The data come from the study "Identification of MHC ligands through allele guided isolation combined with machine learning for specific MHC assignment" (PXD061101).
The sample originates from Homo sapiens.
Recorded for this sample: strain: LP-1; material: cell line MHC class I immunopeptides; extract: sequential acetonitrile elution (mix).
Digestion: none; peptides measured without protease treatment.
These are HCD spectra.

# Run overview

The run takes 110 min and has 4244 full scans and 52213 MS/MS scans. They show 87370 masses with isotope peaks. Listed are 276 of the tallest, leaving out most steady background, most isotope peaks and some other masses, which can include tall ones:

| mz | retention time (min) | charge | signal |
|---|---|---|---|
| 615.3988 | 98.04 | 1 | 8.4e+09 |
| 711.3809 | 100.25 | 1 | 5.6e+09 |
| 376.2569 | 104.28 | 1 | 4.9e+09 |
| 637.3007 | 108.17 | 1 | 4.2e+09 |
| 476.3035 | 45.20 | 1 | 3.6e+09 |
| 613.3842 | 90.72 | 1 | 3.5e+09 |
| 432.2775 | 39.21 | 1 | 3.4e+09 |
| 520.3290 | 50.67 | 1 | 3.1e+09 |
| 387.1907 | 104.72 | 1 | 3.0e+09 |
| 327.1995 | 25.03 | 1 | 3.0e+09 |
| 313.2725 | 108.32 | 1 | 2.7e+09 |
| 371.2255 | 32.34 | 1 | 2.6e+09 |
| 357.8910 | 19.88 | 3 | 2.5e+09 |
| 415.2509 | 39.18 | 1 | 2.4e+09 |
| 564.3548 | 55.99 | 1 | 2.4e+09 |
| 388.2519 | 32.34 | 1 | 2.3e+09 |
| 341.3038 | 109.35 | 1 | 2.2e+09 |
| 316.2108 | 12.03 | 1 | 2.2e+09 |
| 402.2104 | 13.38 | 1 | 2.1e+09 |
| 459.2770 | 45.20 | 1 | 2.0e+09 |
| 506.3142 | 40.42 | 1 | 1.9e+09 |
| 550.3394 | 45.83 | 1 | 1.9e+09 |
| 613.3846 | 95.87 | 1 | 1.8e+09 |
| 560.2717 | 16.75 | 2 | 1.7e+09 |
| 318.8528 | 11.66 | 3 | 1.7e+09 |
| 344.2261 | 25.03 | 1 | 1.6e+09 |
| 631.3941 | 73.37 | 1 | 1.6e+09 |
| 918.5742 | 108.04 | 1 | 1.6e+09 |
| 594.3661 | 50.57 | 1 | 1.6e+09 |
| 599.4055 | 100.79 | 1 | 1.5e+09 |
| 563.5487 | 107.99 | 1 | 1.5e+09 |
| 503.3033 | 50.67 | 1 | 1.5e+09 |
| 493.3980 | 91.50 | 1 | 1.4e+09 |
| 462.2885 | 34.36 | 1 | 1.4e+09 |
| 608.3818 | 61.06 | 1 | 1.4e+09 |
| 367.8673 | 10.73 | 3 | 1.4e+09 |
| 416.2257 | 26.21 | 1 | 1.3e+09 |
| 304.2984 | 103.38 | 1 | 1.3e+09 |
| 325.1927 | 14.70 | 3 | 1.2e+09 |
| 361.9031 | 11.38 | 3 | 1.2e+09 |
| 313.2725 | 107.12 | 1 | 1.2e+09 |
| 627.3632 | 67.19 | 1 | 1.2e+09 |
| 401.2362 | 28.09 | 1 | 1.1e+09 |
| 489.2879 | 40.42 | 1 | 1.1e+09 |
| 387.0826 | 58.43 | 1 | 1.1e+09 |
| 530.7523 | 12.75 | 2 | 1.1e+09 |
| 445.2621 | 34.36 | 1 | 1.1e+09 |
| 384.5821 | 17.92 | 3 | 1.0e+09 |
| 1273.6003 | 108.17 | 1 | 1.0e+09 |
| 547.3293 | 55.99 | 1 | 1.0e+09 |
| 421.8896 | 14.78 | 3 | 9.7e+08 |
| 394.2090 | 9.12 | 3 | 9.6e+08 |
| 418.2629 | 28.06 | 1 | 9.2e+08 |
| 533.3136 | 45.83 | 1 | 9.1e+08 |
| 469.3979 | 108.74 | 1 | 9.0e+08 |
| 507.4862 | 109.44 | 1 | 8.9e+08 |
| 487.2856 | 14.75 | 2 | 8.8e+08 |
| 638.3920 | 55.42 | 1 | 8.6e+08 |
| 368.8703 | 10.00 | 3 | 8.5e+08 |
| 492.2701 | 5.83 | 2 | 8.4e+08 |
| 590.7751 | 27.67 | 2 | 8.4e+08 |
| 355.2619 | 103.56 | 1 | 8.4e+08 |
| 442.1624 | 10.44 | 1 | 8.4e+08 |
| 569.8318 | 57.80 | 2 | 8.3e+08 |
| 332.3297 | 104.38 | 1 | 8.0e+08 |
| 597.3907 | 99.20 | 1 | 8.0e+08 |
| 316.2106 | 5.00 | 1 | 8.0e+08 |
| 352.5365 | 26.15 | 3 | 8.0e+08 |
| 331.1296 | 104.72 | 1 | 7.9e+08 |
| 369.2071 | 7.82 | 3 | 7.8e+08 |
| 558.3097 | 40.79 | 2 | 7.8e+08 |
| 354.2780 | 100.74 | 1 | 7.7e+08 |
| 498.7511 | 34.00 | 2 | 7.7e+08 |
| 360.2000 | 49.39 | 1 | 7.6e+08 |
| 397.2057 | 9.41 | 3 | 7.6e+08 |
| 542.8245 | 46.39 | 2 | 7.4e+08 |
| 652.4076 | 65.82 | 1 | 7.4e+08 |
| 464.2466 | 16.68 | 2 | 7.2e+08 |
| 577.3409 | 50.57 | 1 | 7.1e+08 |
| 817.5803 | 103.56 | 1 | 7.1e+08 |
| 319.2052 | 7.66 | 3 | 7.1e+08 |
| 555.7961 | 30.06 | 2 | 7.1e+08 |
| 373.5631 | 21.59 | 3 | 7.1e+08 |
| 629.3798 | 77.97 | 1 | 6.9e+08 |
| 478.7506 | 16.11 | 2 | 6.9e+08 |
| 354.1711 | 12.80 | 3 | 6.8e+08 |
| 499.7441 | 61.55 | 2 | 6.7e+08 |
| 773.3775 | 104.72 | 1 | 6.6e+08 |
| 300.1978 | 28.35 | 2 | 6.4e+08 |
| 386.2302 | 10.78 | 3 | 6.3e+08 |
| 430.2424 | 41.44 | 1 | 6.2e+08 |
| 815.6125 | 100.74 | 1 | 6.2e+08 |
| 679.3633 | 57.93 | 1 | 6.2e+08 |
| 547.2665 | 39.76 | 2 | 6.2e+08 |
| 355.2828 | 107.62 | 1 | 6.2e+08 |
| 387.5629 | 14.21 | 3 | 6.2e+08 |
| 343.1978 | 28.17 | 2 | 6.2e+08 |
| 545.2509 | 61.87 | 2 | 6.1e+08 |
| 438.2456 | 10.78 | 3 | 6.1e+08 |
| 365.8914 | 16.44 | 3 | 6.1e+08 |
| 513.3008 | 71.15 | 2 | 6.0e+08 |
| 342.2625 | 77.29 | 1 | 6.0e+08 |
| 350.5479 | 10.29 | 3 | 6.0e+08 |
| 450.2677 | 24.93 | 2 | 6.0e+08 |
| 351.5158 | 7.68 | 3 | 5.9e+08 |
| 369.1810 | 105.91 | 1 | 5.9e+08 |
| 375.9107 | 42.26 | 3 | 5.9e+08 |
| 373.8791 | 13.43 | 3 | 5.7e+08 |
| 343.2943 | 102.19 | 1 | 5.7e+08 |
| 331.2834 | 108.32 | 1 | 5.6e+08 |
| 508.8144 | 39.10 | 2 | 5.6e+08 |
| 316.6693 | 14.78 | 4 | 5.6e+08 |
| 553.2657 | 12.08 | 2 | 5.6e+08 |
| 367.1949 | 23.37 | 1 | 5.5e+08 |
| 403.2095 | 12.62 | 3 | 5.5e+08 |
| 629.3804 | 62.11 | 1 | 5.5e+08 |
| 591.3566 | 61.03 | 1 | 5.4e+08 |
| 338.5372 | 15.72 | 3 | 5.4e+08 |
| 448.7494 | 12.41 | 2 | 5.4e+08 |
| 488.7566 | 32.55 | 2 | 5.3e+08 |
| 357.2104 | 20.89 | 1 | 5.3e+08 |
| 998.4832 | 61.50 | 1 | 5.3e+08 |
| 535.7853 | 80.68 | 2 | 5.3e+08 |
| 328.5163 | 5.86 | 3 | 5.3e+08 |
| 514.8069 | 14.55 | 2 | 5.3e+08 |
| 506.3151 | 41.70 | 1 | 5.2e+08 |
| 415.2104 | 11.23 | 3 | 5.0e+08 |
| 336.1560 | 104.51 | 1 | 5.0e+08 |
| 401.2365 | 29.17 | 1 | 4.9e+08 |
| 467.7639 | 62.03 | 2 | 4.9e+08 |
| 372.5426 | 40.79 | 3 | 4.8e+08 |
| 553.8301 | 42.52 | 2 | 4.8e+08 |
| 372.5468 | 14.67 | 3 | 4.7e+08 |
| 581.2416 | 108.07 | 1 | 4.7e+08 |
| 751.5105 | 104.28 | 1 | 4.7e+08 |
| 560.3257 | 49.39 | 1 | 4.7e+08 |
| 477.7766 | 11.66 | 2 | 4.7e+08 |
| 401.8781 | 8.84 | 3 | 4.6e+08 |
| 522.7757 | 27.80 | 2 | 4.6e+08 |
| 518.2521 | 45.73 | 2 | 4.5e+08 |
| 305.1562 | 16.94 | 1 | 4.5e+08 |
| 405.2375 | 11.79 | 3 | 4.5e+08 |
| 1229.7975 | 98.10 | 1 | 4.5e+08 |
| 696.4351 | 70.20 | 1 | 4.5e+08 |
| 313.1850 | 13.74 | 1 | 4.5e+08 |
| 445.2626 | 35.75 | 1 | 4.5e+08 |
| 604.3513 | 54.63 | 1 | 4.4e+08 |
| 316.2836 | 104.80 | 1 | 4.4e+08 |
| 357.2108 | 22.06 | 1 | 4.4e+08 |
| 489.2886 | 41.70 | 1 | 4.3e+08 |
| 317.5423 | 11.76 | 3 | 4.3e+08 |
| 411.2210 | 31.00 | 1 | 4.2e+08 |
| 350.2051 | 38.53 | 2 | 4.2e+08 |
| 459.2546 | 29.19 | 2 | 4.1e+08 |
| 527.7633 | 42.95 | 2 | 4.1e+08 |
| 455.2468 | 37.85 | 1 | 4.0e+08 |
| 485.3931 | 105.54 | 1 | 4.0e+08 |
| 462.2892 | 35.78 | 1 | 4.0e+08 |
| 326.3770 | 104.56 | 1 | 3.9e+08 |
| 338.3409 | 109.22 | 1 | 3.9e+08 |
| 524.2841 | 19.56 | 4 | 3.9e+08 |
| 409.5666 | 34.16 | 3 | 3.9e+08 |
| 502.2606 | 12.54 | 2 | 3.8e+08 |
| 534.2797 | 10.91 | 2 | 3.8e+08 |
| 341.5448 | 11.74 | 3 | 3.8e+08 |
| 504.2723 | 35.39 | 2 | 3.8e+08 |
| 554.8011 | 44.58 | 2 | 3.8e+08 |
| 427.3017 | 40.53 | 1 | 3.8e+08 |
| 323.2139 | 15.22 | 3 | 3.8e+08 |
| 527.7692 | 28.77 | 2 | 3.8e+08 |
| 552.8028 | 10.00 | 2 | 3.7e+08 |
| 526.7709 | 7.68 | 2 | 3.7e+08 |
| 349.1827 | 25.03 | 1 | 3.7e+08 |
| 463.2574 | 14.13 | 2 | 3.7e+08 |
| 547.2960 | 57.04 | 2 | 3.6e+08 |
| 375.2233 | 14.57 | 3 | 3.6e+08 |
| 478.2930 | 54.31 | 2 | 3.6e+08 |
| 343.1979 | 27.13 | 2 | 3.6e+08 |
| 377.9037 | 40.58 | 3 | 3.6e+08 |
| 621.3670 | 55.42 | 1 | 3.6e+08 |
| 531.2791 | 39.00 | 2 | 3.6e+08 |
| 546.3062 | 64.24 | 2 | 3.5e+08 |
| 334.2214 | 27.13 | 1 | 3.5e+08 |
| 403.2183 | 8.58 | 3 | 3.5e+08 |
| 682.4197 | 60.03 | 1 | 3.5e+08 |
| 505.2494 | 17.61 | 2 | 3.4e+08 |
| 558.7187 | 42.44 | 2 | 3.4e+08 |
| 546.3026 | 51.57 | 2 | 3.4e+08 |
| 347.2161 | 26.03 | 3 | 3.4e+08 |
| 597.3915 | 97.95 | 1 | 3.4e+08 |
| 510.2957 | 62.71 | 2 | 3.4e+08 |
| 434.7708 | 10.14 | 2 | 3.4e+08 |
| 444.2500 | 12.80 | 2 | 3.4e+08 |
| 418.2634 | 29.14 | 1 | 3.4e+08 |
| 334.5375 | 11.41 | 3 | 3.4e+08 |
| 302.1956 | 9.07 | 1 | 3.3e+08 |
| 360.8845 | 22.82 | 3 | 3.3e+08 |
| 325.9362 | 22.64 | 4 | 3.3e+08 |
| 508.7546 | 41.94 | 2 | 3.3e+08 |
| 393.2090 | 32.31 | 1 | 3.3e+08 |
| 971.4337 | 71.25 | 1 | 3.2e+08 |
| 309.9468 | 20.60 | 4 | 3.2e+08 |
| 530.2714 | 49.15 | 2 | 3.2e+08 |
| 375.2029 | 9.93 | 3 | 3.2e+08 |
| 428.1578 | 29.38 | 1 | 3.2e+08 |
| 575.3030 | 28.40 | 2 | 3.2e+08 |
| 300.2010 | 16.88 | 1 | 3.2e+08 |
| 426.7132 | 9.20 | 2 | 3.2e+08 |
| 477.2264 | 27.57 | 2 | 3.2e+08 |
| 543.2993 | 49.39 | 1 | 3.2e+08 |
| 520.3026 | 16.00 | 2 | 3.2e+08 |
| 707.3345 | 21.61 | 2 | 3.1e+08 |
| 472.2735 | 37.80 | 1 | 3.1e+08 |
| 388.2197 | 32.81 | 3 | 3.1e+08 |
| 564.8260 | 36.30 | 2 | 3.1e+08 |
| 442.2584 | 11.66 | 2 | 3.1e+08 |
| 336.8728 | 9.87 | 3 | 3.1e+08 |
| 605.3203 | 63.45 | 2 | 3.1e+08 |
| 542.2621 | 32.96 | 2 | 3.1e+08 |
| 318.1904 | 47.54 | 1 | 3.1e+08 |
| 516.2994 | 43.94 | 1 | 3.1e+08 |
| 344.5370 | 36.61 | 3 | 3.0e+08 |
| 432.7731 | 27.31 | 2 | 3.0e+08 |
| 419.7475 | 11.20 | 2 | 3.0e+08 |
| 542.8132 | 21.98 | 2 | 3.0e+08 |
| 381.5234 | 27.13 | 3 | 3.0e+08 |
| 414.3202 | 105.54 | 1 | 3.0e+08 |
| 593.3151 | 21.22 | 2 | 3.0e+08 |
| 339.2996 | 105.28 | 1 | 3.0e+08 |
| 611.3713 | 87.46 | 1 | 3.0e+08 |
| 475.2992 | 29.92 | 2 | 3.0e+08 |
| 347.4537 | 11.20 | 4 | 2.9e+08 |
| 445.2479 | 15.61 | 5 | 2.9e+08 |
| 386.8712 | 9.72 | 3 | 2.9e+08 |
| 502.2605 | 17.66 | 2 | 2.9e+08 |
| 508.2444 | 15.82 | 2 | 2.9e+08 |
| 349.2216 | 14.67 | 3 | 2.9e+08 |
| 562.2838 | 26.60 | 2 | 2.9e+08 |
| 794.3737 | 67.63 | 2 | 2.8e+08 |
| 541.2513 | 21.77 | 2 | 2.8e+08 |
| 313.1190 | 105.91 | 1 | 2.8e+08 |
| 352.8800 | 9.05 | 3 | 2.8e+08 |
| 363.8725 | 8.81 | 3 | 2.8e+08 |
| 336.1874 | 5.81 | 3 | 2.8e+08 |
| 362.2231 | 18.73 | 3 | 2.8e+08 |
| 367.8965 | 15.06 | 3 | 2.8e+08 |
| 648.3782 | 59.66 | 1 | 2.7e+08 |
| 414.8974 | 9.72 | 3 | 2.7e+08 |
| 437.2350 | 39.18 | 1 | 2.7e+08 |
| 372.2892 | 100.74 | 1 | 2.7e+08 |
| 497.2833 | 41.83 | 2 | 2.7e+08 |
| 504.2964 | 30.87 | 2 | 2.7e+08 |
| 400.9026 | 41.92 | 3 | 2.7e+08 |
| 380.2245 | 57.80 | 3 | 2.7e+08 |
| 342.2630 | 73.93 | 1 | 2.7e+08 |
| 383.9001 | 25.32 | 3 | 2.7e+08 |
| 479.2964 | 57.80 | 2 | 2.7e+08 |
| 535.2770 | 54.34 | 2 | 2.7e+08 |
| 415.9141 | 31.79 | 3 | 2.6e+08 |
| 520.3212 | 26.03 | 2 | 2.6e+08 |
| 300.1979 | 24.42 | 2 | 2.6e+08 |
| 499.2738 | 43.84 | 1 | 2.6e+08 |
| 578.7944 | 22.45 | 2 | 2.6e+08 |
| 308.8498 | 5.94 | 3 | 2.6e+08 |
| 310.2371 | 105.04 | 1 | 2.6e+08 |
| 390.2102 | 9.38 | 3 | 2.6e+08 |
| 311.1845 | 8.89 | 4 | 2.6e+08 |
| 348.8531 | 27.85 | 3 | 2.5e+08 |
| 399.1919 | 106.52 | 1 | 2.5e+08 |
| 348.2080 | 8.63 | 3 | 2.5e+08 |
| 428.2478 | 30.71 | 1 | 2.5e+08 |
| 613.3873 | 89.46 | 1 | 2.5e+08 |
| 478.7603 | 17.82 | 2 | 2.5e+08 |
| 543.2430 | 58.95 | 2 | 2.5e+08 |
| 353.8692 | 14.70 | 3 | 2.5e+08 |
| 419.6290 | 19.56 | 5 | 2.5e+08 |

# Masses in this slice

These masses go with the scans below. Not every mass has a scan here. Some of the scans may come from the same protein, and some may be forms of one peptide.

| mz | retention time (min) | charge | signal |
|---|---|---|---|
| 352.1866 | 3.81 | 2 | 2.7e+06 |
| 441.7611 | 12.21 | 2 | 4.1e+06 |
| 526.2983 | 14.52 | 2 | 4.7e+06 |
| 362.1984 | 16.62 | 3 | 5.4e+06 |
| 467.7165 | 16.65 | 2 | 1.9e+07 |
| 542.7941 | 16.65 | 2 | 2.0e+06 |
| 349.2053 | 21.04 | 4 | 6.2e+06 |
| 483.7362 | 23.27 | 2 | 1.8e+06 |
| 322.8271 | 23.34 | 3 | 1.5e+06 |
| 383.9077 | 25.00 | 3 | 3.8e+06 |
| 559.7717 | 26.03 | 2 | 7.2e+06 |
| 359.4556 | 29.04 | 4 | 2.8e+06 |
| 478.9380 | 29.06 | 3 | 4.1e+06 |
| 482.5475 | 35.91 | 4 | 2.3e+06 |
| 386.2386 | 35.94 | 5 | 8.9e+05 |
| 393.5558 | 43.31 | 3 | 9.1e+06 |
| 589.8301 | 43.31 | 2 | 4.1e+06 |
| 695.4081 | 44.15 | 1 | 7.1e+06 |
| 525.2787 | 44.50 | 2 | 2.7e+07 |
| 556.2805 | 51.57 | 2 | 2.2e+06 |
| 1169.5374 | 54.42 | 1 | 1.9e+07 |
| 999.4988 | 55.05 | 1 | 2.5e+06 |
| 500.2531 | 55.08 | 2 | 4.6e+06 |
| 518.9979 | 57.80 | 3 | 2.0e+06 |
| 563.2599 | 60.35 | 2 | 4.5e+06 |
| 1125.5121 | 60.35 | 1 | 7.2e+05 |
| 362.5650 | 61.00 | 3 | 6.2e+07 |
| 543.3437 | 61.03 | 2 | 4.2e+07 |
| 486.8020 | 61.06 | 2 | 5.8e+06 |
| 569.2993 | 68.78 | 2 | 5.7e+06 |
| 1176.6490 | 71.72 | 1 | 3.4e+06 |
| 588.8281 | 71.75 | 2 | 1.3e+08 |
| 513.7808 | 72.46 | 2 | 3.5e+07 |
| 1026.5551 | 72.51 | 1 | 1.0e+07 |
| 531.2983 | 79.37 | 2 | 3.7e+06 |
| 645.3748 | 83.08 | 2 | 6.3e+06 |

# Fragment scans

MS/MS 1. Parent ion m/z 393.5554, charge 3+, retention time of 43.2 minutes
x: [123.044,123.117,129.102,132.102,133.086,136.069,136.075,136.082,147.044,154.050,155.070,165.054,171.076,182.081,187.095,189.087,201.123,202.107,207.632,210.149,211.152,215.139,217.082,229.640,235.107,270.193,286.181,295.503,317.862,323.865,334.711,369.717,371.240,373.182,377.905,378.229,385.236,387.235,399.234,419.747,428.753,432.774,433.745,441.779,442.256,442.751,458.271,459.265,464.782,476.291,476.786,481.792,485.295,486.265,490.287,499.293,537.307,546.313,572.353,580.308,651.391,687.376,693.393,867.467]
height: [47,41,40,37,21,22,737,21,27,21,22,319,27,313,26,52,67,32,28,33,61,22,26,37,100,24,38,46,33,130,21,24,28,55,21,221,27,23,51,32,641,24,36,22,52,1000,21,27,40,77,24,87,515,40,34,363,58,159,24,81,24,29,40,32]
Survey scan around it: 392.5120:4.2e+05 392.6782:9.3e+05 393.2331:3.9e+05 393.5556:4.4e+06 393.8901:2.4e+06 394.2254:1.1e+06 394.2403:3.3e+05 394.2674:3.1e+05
Match: SERLLRELY
Estimated confidence: confident
Could also be: none
Source protein: Asparagine synthetase [glutamine-hydrolyzing] (ASNS, P08243)
Marked peaks:
442.751: b7++
136.075: Y immonium
499.293: b8++
182.081: y1
378.229: b6++
546.313: y8++
481.792: y7++
580.308: y4
537.307: y8-H2O++
373.182: b3
189.087: a2
399.234: ERL internal
486.265: b4
693.393: y5
433.745: b7-H2O++
490.287: b8-H2O++
867.467: b7-NH3
187.095: b3++
217.082: b2
270.193: RL internal
369.717: b6-NH3++
458.271: a4

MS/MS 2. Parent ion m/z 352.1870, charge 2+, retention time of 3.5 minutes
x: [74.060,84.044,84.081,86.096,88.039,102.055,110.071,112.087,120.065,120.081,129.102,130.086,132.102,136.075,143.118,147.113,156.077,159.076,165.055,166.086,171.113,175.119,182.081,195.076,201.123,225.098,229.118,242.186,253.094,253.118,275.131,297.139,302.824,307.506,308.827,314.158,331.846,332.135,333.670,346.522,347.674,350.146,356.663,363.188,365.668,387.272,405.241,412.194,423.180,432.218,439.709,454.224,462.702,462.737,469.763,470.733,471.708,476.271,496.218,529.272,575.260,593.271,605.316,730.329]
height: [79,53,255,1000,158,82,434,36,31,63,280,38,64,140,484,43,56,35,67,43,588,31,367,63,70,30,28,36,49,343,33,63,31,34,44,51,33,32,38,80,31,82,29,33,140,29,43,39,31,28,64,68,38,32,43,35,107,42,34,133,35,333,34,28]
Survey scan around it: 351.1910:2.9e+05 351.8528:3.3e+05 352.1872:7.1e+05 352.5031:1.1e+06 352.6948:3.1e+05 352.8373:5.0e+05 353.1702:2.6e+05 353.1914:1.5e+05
Match: unknown

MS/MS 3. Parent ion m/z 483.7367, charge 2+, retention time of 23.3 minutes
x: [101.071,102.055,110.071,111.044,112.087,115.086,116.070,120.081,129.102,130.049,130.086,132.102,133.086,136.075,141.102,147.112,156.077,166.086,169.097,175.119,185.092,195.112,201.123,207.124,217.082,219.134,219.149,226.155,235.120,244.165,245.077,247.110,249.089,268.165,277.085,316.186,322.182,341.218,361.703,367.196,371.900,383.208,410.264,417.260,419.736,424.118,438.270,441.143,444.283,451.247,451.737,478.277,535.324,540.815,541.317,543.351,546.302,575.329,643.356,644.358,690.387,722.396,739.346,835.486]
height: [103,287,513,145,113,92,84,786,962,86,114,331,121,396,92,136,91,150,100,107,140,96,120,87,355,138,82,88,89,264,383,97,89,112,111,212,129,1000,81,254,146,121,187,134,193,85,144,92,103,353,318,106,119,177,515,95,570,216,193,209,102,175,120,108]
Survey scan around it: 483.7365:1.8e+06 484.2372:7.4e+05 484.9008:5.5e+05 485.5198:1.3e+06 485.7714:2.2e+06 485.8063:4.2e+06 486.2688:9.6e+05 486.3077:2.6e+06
Match: DEFPHPPK
Estimated confidence: confident
Could also be: none
Source protein: Gem-associated protein 4 (GEMIN4, P57678)
Marked peaks:
341.218: y3
129.102: y1-H2O
120.081: F immonium
110.071: H immonium
245.077: b2
217.082: a2
102.055: E immonium
244.165: y2
575.329: y5
722.396: y6
147.112: y1
130.086: y1-NH3
478.277: y4
226.155: y2-H2O
361.703: y6++

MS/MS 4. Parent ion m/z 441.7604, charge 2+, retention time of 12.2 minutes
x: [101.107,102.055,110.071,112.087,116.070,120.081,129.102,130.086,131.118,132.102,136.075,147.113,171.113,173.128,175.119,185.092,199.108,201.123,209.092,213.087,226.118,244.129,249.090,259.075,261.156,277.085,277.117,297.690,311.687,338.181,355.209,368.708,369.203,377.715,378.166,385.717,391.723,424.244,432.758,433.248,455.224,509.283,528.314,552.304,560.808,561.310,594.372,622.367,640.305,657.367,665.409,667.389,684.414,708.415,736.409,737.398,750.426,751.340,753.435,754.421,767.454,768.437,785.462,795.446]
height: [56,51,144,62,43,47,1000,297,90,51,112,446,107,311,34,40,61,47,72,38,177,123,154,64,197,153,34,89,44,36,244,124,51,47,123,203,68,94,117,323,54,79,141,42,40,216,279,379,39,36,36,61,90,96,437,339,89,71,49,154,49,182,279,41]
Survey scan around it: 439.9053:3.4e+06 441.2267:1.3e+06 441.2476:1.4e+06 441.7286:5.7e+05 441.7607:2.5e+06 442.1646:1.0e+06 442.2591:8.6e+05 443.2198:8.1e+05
Match: PTRPGLNK
Estimated confidence: probable
Could also be: none
Source protein: Histone deacetylase complex subunit SAP30 (SAP30, O75446)
Marked peaks:
129.102: y1-H2O
147.113: y1
736.409: b7
622.367: b6
433.248: precursor-NH3++
130.086: y1-NH3
594.372: a6
785.462: y7
355.209: b3
261.156: y2
768.437: y7-NH3
528.314: y5
368.708: b7++
244.129: y2-NH3
432.758: precursor-H2O++
171.113: a2
708.415: a7
684.414: y6
509.283: b5
112.087: R-NH3 immonium
199.108: b2
667.389: y6-NH3
101.107: K immonium
767.454: y7-H2O
311.687: b6++
338.181: b3-NH3

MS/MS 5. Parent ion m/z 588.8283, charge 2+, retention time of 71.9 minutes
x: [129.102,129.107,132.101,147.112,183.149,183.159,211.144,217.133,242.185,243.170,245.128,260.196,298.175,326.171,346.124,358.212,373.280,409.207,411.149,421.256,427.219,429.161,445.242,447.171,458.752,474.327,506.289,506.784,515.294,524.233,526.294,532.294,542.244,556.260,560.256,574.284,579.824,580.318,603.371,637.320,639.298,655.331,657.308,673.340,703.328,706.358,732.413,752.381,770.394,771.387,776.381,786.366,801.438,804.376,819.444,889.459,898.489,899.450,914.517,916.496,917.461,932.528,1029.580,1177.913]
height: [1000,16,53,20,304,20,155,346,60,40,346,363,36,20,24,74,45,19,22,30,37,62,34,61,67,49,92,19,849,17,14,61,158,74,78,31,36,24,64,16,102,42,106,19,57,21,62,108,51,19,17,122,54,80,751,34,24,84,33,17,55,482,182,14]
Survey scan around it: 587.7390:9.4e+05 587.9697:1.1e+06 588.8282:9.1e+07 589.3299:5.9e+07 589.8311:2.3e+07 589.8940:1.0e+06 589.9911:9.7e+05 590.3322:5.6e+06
Match: FPISEETIKL
Estimated confidence: confident
Could also be: none
Source protein: ATP-dependent RNA helicase DDX50 (DDX50, Q9BQ39) (or a close relative)
Marked peaks:
515.294: y9++
819.444: y7
932.528: y8
260.196: y2
217.133: a2
245.128: b2
183.149: PI-CO internal
1029.580: y9
211.144: PI internal
786.366: b7-H2O
657.308: PISEET internal
506.289: y9-H2O++
899.450: b8-H2O
804.376: b7
556.260: PISEE internal
358.212: b3
603.371: y5
732.413: y6
447.171: SEET internal
242.185: y2-H2O
703.328: b6
917.461: b8
801.438: y7-H2O
132.101: y1
474.327: y4
373.280: y3
243.170: y2-NH3
427.219: PISE internal
298.175: PIS internal
579.824: precursor-H2O++
445.242: b4
889.459: a8
914.517: y8-H2O
574.284: b5
346.124: SEE internal
580.318: precursor-NH3++
506.784: y9-NH3++
776.381: a7

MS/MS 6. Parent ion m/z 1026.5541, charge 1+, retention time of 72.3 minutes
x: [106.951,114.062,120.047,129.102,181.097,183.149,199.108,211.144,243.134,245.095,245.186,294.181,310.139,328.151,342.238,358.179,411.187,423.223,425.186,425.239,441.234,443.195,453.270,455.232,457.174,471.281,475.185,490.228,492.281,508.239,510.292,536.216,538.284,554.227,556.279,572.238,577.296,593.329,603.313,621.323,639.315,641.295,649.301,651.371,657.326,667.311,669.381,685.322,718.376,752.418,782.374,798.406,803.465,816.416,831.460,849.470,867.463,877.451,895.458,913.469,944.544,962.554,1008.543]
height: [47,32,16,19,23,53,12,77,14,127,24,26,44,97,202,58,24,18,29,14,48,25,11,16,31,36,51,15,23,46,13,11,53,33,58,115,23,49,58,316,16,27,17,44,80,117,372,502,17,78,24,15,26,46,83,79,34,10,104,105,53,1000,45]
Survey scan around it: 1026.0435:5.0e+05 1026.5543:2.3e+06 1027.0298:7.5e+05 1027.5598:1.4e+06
Match: LPM[Oxidation]PTEPLL
Estimated confidence: confident
Could also be: none
Source protein: RNA polymerase II-associated protein 1 (RPAP1, Q9BWH6)
Marked peaks:
962.554: precursor-CH4SO
685.322: b6
669.381: y6
621.323: b6-CH4SO
342.238: y3
667.311: b6-H2O
572.238: PM[Oxidation]PTE internal
913.469: y8
895.458: b8
328.151: PTE internal
831.460: b8-CH4SO
657.326: a6
849.470: y8-CH4SO
752.418: y7-CH4SO
211.144: b2
358.179: b3
556.279: b5
183.149: a2
538.284: PTEPL internal
475.185: M[Oxidation]PTE internal
441.234: TEPL internal
816.416: y7
1008.543: precursor-H2O
651.371: y6-H2O
310.139: PTE-H2O internal
471.281: y4
867.463: a8
294.181: b3-CH4SO
443.195: PM[Oxidation]PT internal
782.374: b7
245.186: y2
492.281: b5-CH4SO
718.376: b7-CH4SO
455.232: b4
798.406: y7-H2O
453.270: y4-H2O
877.451: b8-H2O

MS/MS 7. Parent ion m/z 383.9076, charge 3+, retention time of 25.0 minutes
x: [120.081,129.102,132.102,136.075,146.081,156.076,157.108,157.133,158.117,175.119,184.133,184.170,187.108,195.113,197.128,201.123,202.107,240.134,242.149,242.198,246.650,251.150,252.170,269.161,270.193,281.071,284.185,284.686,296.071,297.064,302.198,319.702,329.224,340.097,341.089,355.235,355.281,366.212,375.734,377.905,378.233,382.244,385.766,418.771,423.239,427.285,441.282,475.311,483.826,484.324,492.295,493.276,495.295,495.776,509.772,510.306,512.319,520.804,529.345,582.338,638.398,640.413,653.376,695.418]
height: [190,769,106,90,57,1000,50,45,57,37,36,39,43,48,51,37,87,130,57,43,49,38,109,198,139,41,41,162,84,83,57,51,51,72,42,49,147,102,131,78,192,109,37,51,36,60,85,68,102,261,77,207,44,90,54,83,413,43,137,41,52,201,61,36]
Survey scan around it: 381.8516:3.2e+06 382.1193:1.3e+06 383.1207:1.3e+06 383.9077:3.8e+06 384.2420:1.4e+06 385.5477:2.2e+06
Match: RLLEKQLLH
Estimated confidence: confident
Could also be: none
Source protein: Gem-associated protein 4 (GEMIN4, P57678)
Marked peaks:
156.076: y1
512.319: b4
484.324: a4
493.276: y4-NH3
640.413: b5
269.161: y2
378.233: precursor-NH3+++
355.281: a3
270.193: b2
375.734: b6-H2O++
382.244: y3
441.282: b7++
510.306: y4
377.905: precursor-H2O+++
492.295: y4-H2O
242.149: QL internal
638.398: y5
319.702: y5++
355.235: QLL internal
495.295: b4-NH3
242.198: a2
251.150: y2-H2O

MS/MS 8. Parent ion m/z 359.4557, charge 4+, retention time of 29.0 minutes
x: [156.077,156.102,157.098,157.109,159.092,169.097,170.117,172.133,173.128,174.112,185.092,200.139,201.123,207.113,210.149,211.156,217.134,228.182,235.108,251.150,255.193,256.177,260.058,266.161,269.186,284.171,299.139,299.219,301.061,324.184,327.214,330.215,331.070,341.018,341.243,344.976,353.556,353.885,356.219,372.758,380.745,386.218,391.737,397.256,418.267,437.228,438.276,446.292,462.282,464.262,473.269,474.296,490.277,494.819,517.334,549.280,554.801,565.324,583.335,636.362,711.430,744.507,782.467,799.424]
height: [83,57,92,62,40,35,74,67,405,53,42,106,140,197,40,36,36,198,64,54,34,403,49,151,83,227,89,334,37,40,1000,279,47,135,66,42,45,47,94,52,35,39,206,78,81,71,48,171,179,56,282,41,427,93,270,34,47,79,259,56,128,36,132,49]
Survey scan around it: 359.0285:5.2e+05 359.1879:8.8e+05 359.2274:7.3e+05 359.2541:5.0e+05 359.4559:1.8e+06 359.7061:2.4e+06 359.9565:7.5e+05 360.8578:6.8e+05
Match: RVAYYAKWIHK
Estimated confidence: confident
Could also be: none
Source protein: Hepatocyte growth factor (HGF, P14210)
Marked peaks:
327.214: b3
490.277: b4
256.177: b2
299.219: a3
473.269: y7++
583.335: y4
284.171: y2
391.737: y6++
228.182: a2
207.113: AY-CO internal
462.282: a4
266.161: y2-H2O
782.467: y6
711.430: y5
200.139: AK internal
356.219: y5++
565.324: y4-H2O
397.256: y3
437.228: WIH internal
235.108: AY internal
251.150: IH internal
554.801: y8++
159.092: W immonium
386.218: AKW internal
549.280: YAKW internal

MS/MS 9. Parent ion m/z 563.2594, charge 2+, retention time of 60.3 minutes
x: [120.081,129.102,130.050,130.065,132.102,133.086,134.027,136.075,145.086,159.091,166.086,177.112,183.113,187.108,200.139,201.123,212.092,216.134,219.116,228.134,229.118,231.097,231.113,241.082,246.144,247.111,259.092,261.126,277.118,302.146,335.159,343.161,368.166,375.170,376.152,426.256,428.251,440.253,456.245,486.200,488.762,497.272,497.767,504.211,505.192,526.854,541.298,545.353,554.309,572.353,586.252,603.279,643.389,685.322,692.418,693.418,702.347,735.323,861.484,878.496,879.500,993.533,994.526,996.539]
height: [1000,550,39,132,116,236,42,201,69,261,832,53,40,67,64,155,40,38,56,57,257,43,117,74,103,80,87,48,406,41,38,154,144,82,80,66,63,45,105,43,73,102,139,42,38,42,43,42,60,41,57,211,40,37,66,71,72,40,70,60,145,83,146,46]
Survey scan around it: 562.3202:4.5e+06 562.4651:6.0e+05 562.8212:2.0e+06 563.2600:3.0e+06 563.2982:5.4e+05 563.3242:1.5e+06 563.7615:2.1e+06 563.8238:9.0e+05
Match: VENIM[Oxidation]VEEF
Estimated confidence: confident
Could also be: none
Source protein: Tyrosine-protein kinase JAK1 (JAK1, P23458)
Marked peaks:
120.081: F immonium
166.086: y1
277.118: y2-H2O
229.118: b2
603.279: b5
201.123: a2
343.161: b3
456.245: b4
259.092: EE internal
375.170: NIM[Oxidation] internal
376.152: M[Oxidation]VE internal
247.111: M[Oxidation]V internal
241.082: EE-H2O internal
702.347: b6
200.139: NI-CO internal
428.251: a4
228.134: NI internal
586.252: b5-NH3
219.116: M[Oxidation]V-CO internal
261.126: IM[Oxidation] internal
231.097: EE-CO internal
504.211: ENIM[Oxidation] internal
685.322: b6-NH3

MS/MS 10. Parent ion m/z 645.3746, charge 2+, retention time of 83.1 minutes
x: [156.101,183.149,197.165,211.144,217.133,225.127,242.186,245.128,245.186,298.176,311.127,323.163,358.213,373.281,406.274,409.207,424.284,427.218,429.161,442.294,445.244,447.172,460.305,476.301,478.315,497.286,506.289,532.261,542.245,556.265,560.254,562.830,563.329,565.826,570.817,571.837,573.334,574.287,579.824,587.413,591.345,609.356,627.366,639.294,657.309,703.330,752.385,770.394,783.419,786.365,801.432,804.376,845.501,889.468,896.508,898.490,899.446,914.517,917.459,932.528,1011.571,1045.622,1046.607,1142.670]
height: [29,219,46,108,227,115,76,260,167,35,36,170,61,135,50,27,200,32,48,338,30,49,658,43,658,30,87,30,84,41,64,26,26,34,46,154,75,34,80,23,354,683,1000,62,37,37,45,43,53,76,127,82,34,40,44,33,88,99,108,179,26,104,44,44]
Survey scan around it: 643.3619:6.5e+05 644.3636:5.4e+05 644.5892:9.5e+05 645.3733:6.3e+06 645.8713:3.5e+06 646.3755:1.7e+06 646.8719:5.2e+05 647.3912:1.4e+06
Compared with scan 5, this peptide measures about 113.09 Da heavier. Shared peaks include that scan's b2, b3, b4, b5, b6, b7 and b8. Moved by the same mass: that scan's y2 to 373.281 (y3 here), y4 to 587.413 (y5 here), y6 to 845.501 (y7 here), y7 to 932.528 (y8 here), y8 to 1045.622 (y9 here).
Match: FPISEETIKLL
Estimated confidence: probable
Could also be: none
Source protein: ATP-dependent RNA helicase DDX50 (DDX50, Q9BQ39) (or a close relative)
Marked peaks:
245.128: b2
217.133: a2
932.528: y8
245.186: y2
571.837: y10++
373.281: y3
917.459: b8
1045.622: y9
914.517: y8-H2O
899.446: b8-H2O
804.376: b7
579.824: b10++
786.365: b7-H2O
358.213: b3
447.172: SEET internal
570.817: b10-H2O++
1142.670: y10
556.265: PISEE internal
889.468: a8
657.309: PISEET internal
703.330: b6
298.176: PIS internal
845.501: y7
574.287: b5
427.218: PISE internal
445.244: b4
563.329: y10-NH3++
562.830: y10-H2O++
587.413: y5

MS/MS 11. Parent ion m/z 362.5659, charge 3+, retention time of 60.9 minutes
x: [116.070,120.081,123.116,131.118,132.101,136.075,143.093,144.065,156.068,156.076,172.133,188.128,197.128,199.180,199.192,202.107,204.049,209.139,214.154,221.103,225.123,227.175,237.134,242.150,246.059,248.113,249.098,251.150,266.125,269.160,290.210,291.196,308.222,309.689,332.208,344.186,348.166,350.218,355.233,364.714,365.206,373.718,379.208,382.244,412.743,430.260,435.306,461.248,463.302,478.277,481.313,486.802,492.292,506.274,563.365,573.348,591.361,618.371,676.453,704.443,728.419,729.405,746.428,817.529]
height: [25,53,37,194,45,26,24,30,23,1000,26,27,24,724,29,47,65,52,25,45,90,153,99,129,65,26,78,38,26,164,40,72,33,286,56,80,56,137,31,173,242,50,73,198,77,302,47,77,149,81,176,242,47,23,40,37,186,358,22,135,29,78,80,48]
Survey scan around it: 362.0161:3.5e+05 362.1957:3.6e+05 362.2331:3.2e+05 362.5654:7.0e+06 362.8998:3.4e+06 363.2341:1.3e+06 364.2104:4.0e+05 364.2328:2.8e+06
Match: LLLQHVLLH
Estimated confidence: confident
Could also be: none
Source protein: Hepatocyte growth factor (HGF, P14210)
Marked peaks:
156.076: y1
199.180: a2
618.371: y5
430.260: y7++
309.689: y5++
365.206: y6-NH3++
486.802: y8++
382.244: y3
481.313: y4
269.160: y2
227.175: b2
463.302: y4-H2O
350.218: HVL internal
704.443: b6
242.150: LQ internal
237.134: HV internal
478.277: LQHV internal
746.428: y6
729.405: y6-NH3
379.208: LQH internal
209.139: HV-CO internal
373.718: y6++
817.529: b7
492.292: LLQH internal
251.150: y2-H2O
355.233: LLQ internal
266.125: QH internal
214.154: LQ-CO internal
676.453: a6

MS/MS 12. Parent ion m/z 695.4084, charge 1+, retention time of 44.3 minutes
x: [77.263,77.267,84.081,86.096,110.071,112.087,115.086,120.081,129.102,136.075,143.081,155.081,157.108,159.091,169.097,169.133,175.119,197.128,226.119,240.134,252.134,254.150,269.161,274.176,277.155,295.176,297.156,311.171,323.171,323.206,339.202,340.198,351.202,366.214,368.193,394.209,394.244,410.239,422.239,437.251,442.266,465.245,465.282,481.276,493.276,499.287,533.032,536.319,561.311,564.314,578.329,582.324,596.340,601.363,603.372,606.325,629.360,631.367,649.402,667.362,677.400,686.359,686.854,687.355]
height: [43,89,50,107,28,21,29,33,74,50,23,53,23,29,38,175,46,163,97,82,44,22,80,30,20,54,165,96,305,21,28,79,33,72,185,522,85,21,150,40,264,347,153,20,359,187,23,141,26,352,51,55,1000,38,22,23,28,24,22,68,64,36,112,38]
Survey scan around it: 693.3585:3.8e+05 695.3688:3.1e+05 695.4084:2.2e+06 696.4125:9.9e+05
Match: VPGPAAAL
Estimated confidence: confident
Could also be: none
Source protein: Proline-rich nuclear receptor coactivator 1 (PNRC1, Q12796)
Marked peaks:
596.340: y7
394.209: PGPAA internal
493.276: b6
564.314: b7
465.245: PGPAAA internal
323.171: PGPA internal
442.266: y5
499.287: y6
169.133: a2
297.156: GPAA internal
197.128: b2
465.282: a6
422.239: b5
536.319: a7
86.096: L/I immonium
226.119: GPA internal
311.171: PAAA internal
394.244: a5
240.134: PAA internal
677.400: precursor-H2O
155.081: PG internal
252.134: PGP internal
169.097: PA internal
351.202: b4
274.176: y3
115.086: AA-CO internal
143.081: AA internal
254.150: b3
323.206: a4

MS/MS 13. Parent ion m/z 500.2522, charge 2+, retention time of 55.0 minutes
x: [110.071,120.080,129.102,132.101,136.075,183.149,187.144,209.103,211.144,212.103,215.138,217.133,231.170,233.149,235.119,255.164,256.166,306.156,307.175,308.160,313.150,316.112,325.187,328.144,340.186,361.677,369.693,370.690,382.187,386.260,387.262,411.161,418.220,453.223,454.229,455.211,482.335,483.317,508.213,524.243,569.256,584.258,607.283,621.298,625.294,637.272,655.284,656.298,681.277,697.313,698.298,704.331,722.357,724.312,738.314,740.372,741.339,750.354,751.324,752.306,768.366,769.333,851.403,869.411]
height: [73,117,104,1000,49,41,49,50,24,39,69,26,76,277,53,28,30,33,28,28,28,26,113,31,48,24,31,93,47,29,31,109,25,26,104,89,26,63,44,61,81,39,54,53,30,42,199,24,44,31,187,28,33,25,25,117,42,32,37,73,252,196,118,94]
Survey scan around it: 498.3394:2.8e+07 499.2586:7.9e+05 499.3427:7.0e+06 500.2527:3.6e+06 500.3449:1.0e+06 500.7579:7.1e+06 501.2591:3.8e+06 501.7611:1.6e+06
Match: NPIEDEAVI
Estimated confidence: confident
Could also be: none
Source protein: RNA cytosine C(5)-methyltransferase NSUN2 (NSUN2, Q08J23)
Marked peaks:
132.101: y1
769.333: b7
698.298: b6
325.187: b3
454.229: b4
455.211: PIED internal
569.256: b5
231.170: y2
752.306: b7-NH3
340.186: PIE internal
681.277: b6-NH3
741.339: a7
584.258: PIEDE internal
212.103: b2
751.324: b7-H2O
308.160: b3-NH3
307.175: b3-H2O
316.112: DEA internal

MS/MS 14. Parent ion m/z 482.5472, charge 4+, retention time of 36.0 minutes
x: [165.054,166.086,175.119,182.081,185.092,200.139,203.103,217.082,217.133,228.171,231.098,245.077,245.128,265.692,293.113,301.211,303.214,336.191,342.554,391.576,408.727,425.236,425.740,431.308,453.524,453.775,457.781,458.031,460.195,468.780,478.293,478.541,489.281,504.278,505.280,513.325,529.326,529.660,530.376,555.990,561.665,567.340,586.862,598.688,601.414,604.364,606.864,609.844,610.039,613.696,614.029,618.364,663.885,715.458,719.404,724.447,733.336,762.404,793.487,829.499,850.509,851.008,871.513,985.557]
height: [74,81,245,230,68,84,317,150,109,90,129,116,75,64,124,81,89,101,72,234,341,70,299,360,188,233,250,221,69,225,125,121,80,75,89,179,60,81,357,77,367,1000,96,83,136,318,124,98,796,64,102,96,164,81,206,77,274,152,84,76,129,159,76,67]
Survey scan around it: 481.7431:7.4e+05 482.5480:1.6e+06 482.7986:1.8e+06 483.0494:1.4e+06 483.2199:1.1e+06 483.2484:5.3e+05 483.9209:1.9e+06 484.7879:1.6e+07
Match: VKNNLRILFNNAVKKR
Estimated confidence: confident
Could also be: none
Source protein: Asparagine synthetase [glutamine-hydrolyzing] (ASNS, P08243)
Marked peaks:
567.340: y14+++
610.039: y15+++
431.308: y3
530.376: y4
457.781: y15++++
175.119: y1
458.031: y15++++ iso1
663.885: b11++
851.008: y14++ iso1
601.414: y5
850.509: y14++
478.293: precursor-NH3++++
606.864: b10++
478.541: precursor-NH3++++ iso1
228.171: b2
303.214: y2
793.487: y13++
301.211: y5++
715.458: y6
529.660: y13+++ iso1
829.499: y7
265.692: y4++
529.326: y13+++

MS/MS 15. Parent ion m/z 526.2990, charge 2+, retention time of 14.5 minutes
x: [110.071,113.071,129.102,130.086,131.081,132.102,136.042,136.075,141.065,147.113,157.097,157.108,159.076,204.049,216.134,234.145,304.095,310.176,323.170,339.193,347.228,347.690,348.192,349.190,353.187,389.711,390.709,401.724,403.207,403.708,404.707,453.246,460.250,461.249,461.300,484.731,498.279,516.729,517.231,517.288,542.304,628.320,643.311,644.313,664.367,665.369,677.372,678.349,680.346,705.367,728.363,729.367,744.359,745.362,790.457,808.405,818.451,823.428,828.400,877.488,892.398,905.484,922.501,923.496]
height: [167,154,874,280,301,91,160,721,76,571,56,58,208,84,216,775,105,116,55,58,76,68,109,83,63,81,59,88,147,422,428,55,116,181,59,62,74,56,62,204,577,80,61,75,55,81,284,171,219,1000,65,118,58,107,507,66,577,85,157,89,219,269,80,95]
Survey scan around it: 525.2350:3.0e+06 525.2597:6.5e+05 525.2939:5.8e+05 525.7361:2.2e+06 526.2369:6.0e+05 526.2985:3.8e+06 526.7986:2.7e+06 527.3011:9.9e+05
Match: RLASNYISK
Estimated confidence: confident
Could also be: none
Source protein: Acyl-coenzyme A thioesterase MBLAC2 (MBLAC2, Q68D91)
Marked peaks:
705.367: b6
129.102: y1-H2O
234.145: y2
136.075: Y immonium
542.304: b5
818.451: b7
147.113: y1
790.457: a7
131.081: AS-CO internal
677.372: a6
130.086: y1-NH3
905.484: b8
216.134: y2-H2O
159.076: AS internal
517.288: precursor-H2O++
877.488: a8
141.065: AS-H2O internal
347.228: y3
353.187: b6++
453.246: b8++

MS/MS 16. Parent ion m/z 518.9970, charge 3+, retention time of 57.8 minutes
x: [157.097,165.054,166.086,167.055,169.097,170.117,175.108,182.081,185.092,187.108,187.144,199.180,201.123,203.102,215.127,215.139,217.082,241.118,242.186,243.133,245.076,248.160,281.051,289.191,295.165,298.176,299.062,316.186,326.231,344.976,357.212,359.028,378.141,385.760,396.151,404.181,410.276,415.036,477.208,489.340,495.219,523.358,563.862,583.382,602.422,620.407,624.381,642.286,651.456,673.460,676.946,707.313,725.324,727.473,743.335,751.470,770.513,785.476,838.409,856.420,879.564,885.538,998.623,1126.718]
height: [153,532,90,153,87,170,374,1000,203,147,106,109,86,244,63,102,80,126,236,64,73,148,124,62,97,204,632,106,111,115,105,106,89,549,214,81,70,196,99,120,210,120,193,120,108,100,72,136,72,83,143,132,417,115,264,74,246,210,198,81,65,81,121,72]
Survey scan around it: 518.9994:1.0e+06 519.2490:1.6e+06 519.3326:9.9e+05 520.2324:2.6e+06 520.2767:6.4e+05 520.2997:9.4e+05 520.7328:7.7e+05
Match: TTLIKIDPALKIKT
Estimated confidence: confident
Could also be: none
Source protein: Hepatocyte growth factor (HGF, P14210)
Marked peaks:
385.760: y7++
175.108: a2
770.513: y7
203.102: b2
785.476: b7
298.176: b3-H2O
185.092: b2-H2O
563.862: y10++
248.160: y2
676.946: y12++
998.623: y9
489.340: y4
523.358: PALKI internal
727.473: y13++
602.422: y5
316.186: b3
357.212: KID internal
620.407: y11++
673.460: y6
885.538: y8
1126.718: y10
651.456: PALKIK internal
410.276: PALK internal

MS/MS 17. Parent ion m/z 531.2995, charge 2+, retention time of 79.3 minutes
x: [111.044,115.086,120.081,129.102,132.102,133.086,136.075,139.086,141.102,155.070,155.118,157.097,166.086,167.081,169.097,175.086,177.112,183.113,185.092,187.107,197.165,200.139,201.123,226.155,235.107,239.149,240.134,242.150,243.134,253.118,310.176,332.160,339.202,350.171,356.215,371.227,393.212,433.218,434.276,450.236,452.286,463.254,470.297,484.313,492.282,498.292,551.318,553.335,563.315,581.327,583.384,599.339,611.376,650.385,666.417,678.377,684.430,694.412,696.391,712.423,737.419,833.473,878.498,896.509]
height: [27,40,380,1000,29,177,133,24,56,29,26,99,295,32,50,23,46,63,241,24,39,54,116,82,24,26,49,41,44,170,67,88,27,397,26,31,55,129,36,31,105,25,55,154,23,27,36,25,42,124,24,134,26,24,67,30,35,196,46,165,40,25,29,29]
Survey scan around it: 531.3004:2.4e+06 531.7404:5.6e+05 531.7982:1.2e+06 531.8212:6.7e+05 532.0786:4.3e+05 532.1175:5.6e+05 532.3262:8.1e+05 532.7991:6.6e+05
Match: EVKLEIPSF
Estimated confidence: confident
Could also be: none
Source protein: 5'-3' DNA helicase ZGRF1 (ZGRF1, Q86YA3)
Marked peaks:
350.171: y3
120.081: F immonium
166.086: y1
185.092: PS internal
694.412: b6-H2O
253.118: y2
712.423: b6
484.313: KLEI internal
599.339: b5
581.327: b5-H2O
201.123: a2
452.286: b4-H2O
157.097: PS-CO internal
332.160: y3-H2O
470.297: b4
243.134: LE internal
684.430: a6
167.081: PS-H2O internal
371.227: KLE internal
878.498: b8-H2O
896.509: b8
339.202: b3-H2O
356.215: LEI internal
463.254: y4
833.473: y7
235.107: y2-H2O

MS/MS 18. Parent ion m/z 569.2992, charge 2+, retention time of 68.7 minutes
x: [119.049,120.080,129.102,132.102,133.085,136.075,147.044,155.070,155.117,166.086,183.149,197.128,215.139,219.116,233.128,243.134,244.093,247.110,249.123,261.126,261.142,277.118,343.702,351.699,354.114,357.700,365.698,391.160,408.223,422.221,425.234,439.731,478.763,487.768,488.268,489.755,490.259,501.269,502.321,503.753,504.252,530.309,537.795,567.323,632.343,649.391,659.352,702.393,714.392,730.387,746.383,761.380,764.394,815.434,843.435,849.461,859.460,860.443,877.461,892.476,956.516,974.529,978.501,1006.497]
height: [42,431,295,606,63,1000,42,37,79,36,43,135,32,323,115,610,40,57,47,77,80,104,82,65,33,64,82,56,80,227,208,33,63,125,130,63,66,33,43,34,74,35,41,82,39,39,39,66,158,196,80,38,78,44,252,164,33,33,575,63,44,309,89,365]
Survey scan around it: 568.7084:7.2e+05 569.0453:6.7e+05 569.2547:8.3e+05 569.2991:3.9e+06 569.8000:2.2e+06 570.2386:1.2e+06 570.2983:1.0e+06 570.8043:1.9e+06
Match: YPLREAFEL
Estimated confidence: confident
Could also be: none
Source protein: DENN domain-containing protein 5B (DENND5B, Q6ZUT9)
Marked peaks:
136.075: Y immonium
243.134: y2-H2O
132.102: y1
877.461: b7
120.080: F immonium
1006.497: b8
974.529: y8
730.387: b6
849.461: a7
714.392: PLREAF internal
488.268: y8++ iso1
487.768: y8++
233.128: a2
277.118: FE internal
978.501: a8
567.323: PLREA internal
365.698: b6++
261.142: y2
746.383: y6-H2O
764.394: y6
261.126: b2
504.252: REAF internal
702.393: a6
478.763: y8-H2O++
249.123: FE-CO internal
956.516: y8-H2O
659.352: b5
530.309: b4
503.753: b8++

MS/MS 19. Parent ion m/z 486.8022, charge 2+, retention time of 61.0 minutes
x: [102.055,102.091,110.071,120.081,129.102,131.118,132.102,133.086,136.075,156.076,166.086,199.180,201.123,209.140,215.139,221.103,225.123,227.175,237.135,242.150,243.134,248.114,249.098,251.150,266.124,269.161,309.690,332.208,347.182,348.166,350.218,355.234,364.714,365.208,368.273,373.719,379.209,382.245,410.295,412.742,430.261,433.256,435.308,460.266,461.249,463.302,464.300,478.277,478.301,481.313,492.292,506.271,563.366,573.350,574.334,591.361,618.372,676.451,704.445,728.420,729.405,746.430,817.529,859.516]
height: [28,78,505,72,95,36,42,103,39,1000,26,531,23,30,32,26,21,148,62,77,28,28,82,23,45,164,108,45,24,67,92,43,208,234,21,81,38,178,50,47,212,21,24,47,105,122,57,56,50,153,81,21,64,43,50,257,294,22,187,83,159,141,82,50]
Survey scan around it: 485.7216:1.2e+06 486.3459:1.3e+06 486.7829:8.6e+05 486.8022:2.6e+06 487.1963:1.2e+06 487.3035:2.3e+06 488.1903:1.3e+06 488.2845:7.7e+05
Against scan 11, the neutral mass is about 113.09 Da lighter. Recurring here: scan 11's y2, y3, y4, y5, y5++, y6, y6++ and y7++. Shifted by that mass: scan 11's b6 to 591.361 (b5 here), b7 to 704.445 (b6 here).
Match: LLQHVLLH
Estimated confidence: confident
Could also be: none
Source protein: Hepatocyte growth factor (HGF, P14210)
Marked peaks:
156.076: y1
199.180: a2
110.071: H immonium
618.372: y5
591.361: b5
365.208: y6-NH3++
430.261: y7++
704.445: b6
382.245: y3
269.161: y2
729.405: y6-NH3
481.313: y4
227.175: b2
746.430: y6
463.302: y4-H2O
309.690: y5++
350.218: HVL internal
817.529: b7
492.292: b4
373.719: y6++
242.150: LQ internal
563.366: a5
237.135: HV internal
464.300: a4
478.277: LQHV internal
574.334: b5-NH3
859.516: y7
266.124: QH internal
573.350: b5-H2O
355.234: b3
379.209: LQH internal
209.140: HV-CO internal
251.150: y2-H2O
676.451: a6

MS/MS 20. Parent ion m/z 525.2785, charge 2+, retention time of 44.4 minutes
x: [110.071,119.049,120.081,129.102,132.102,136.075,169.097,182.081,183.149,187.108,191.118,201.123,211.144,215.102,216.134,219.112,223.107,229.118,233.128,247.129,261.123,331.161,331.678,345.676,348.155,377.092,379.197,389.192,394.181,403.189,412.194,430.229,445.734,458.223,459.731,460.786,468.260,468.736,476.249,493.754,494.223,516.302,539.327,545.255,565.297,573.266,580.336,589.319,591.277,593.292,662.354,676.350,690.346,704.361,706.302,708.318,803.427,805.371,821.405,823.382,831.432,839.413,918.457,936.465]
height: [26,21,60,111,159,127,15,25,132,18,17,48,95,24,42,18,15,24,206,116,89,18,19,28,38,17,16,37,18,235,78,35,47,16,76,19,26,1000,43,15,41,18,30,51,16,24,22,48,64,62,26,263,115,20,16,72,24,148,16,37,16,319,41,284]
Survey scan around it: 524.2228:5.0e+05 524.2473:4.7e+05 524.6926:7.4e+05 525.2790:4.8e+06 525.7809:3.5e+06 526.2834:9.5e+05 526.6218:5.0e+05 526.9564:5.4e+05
Match: IPYSKDVDL
Estimated confidence: confident
Could also be: none
Source protein: Ribitol-5-phosphate transferase FKTN (FKTN, O75072)
Marked peaks:
468.736: y8++
839.413: y7
936.465: y8
676.350: y6
233.128: PY-CO internal
132.102: y1
183.149: a2
136.075: Y immonium
247.129: y2
690.346: PYSKDV internal
211.144: b2
261.123: PY internal
459.731: b8++
591.277: PYSKD internal
589.319: y5
476.249: PYSK internal
216.134: SK internal
494.223: YSKD internal
918.457: b8
348.155: PYS internal
430.229: SKDV internal
803.427: b7
215.102: DV internal
229.118: y2-H2O
704.361: b6
187.108: DV-CO internal
331.161: SKD internal
458.223: KDVD internal
821.405: y7-H2O
379.197: YSK internal

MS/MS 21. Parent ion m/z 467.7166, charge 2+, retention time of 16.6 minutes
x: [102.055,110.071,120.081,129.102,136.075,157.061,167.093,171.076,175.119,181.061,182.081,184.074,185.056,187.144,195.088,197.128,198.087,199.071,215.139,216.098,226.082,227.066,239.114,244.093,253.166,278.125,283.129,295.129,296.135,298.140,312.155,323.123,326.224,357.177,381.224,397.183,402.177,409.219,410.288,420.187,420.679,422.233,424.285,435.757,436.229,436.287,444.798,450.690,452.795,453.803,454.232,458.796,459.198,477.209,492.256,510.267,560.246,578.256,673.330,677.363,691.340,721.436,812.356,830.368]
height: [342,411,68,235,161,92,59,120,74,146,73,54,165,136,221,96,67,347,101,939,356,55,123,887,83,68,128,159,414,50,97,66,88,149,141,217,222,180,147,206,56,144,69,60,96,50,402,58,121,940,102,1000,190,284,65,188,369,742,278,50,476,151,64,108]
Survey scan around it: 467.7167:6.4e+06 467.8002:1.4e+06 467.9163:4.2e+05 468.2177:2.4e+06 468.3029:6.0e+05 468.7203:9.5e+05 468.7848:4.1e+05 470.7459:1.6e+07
Match: NEITGHTY
Estimated confidence: confident
Could also be: none
Source protein: DENN domain-containing protein 5B (DENND5B, Q6ZUT9) (or a close relative)
Marked peaks:
216.098: a2
244.093: b2
578.256: y5
691.340: y6
296.135: TGH internal
110.071: H immonium
560.246: y5-H2O
226.082: b2-H2O
102.055: E immonium
477.209: y4
673.330: y6-H2O
402.177: y3-H2O
195.088: GH internal
397.183: TGHT internal
420.187: y3
459.198: y4-H2O
409.219: ITGH internal
136.075: Y immonium
357.177: b3
187.144: IT-CO internal
283.129: y2
239.114: HT internal
215.139: IT internal
197.128: IT-H2O internal
182.081: y1
278.125: TGH-H2O internal
167.093: GH-CO internal
227.066: b2-NH3

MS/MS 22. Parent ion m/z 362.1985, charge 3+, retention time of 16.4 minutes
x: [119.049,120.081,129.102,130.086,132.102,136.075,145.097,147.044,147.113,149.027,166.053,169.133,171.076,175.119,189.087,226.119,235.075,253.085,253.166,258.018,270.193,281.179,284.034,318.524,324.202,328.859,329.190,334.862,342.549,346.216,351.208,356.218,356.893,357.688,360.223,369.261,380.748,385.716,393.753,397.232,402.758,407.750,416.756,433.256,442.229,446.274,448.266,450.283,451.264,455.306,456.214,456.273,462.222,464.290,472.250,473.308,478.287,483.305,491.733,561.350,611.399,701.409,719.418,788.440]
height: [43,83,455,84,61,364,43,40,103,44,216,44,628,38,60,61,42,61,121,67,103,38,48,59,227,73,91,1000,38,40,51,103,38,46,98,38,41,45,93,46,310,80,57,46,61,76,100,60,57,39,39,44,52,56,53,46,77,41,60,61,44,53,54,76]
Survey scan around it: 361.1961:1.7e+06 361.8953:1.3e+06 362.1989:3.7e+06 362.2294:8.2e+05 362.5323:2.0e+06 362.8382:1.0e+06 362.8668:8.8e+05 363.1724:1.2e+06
Match: LRYKGTLSM[Oxidation]
Estimated confidence: confident
Could also be: none
Source protein: Nonsense-mediated mRNA decay factor SMG9 (SMG9, Q9H0W8)
Marked peaks:
136.075: Y immonium
166.053: y1
253.166: b2-NH3
270.193: b2
448.266: RYK internal
407.750: b7-H2O++
253.085: y2
561.350: b4
189.087: y2-CH4SO
451.264: b8-H2O++
416.756: b7++
719.418: b6
701.409: b6-H2O
351.208: b6-H2O++
433.256: b3
235.075: y2-H2O
281.179: b4++

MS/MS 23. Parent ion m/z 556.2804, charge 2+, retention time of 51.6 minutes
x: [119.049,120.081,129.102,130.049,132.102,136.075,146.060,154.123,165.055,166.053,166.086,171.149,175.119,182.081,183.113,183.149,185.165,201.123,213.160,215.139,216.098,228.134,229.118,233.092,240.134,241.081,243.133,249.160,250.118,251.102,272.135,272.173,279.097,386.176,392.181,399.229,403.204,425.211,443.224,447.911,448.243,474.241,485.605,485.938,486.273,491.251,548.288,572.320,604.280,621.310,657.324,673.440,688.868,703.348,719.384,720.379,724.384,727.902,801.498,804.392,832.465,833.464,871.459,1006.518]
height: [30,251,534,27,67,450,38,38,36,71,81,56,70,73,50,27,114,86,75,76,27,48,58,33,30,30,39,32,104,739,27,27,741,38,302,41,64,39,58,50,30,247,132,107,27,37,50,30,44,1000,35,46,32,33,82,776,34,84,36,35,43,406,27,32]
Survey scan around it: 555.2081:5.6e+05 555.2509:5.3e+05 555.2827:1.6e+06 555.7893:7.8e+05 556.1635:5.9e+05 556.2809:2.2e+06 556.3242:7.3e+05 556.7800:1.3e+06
Match: DYLVFANNR
Estimated confidence: confident
Could also be: none
Source protein: Zinc finger C3H1 domain-containing protein (ZFC3H1, O60293)
Marked peaks:
621.310: y5
720.379: y6
279.097: b2
251.102: a2
136.075: Y immonium
833.464: y7
392.181: b3
120.081: F immonium
474.241: y4
185.165: LV-CO internal
213.160: LV internal
175.119: y1
403.204: y3
604.280: y5-NH3
386.176: y3-NH3
491.251: b4
703.348: y6-NH3
272.135: y2-NH3

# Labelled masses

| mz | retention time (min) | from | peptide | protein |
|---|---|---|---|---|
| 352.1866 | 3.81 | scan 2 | unknown | - |
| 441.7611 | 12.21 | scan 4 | PTRPGLNK | SAP30 |
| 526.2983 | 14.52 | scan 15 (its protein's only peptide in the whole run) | RLASNYISK | MBLAC2 (rests on one peptide) |
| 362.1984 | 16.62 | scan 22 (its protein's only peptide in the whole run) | LRYKGTLSM[Oxidation] | SMG9 (rests on one peptide) |
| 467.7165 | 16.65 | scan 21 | NEITGHTY | DENND5B (or a close relative) |
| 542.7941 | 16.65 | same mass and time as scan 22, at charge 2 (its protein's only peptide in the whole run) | LRYKGTLSM[Oxidation] | SMG9 (rests on one peptide) |
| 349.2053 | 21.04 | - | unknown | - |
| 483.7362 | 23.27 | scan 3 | DEFPHPPK | GEMIN4 |
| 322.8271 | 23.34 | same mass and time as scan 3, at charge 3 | DEFPHPPK | GEMIN4 |
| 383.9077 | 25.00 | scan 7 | RLLEKQLLH | GEMIN4 |
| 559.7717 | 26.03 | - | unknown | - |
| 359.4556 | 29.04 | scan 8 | RVAYYAKWIHK | HGF |
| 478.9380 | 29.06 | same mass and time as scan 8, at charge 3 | RVAYYAKWIHK | HGF |
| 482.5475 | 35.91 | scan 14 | VKNNLRILFNNAVKKR | ASNS |
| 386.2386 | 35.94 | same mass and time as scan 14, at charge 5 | VKNNLRILFNNAVKKR | ASNS |
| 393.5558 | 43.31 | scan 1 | SERLLRELY | ASNS |
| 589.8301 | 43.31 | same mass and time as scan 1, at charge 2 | SERLLRELY | ASNS |
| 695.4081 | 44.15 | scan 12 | VPGPAAAL | PNRC1 |
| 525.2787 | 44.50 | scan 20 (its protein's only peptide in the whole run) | IPYSKDVDL | FKTN (rests on one peptide) |
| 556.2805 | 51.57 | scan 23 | DYLVFANNR | ZFC3H1 |
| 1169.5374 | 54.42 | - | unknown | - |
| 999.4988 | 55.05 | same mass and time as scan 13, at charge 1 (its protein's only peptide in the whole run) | NPIEDEAVI | NSUN2 (rests on one peptide) |
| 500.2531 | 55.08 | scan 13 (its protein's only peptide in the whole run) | NPIEDEAVI | NSUN2 (rests on one peptide) |
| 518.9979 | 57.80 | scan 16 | TTLIKIDPALKIKT | HGF |
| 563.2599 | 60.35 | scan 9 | VENIM[Oxidation]VEEF | JAK1 |
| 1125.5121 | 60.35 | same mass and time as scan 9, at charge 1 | VENIM[Oxidation]VEEF | JAK1 |
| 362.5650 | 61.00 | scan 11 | LLLQHVLLH | HGF |
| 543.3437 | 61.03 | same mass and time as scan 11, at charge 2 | LLLQHVLLH | HGF |
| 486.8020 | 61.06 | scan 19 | LLQHVLLH | HGF |
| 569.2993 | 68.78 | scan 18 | YPLREAFEL | DENND5B |
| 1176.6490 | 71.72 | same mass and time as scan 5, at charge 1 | FPISEETIKL | DDX50 (or a close relative) |
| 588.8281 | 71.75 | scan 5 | FPISEETIKL | DDX50 (or a close relative) |
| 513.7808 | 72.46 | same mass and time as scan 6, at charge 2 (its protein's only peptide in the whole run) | LPM[Oxidation]PTEPLL | RPAP1 (rests on one peptide) |
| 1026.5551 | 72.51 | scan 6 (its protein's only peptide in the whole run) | LPM[Oxidation]PTEPLL | RPAP1 (rests on one peptide) |
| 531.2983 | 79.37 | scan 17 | EVKLEIPSF | ZGRF1 |
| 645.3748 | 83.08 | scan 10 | FPISEETIKLL | DDX50 (or a close relative) |

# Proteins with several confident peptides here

- Scans 1 and 14: 2 peptides of Asparagine synthetase [glutamine-hydrolyzing] (ASNS, P08243). These scans cover residues 231-246 and 390-398 of its 561 residues.
- Scans 3 and 7: 2 peptides of Gem-associated protein 4 (GEMIN4, P57678). These scans cover residues 194-201 and 878-886 of its 1058 residues.
- Scans 5 and 10: 2 peptides of ATP-dependent RNA helicase DDX50 (DDX50, Q9BQ39). These scans cover residues 142-152 of its 737 residues. Each could also come from a close relative.
- Scans 8, 11, 16 and 19: 4 peptides of Hepatocyte growth factor (HGF, P14210). These scans cover residues 10-18, 48-61 and 708-718 of its 728 residues.
- Scans 18 and 21: 2 peptides of DENN domain-containing protein 5B (DENND5B, Q6ZUT9). These scans cover residues 269-277 and 1015-1022 of its 1274 residues. 1 of the peptides could also come from a close relative.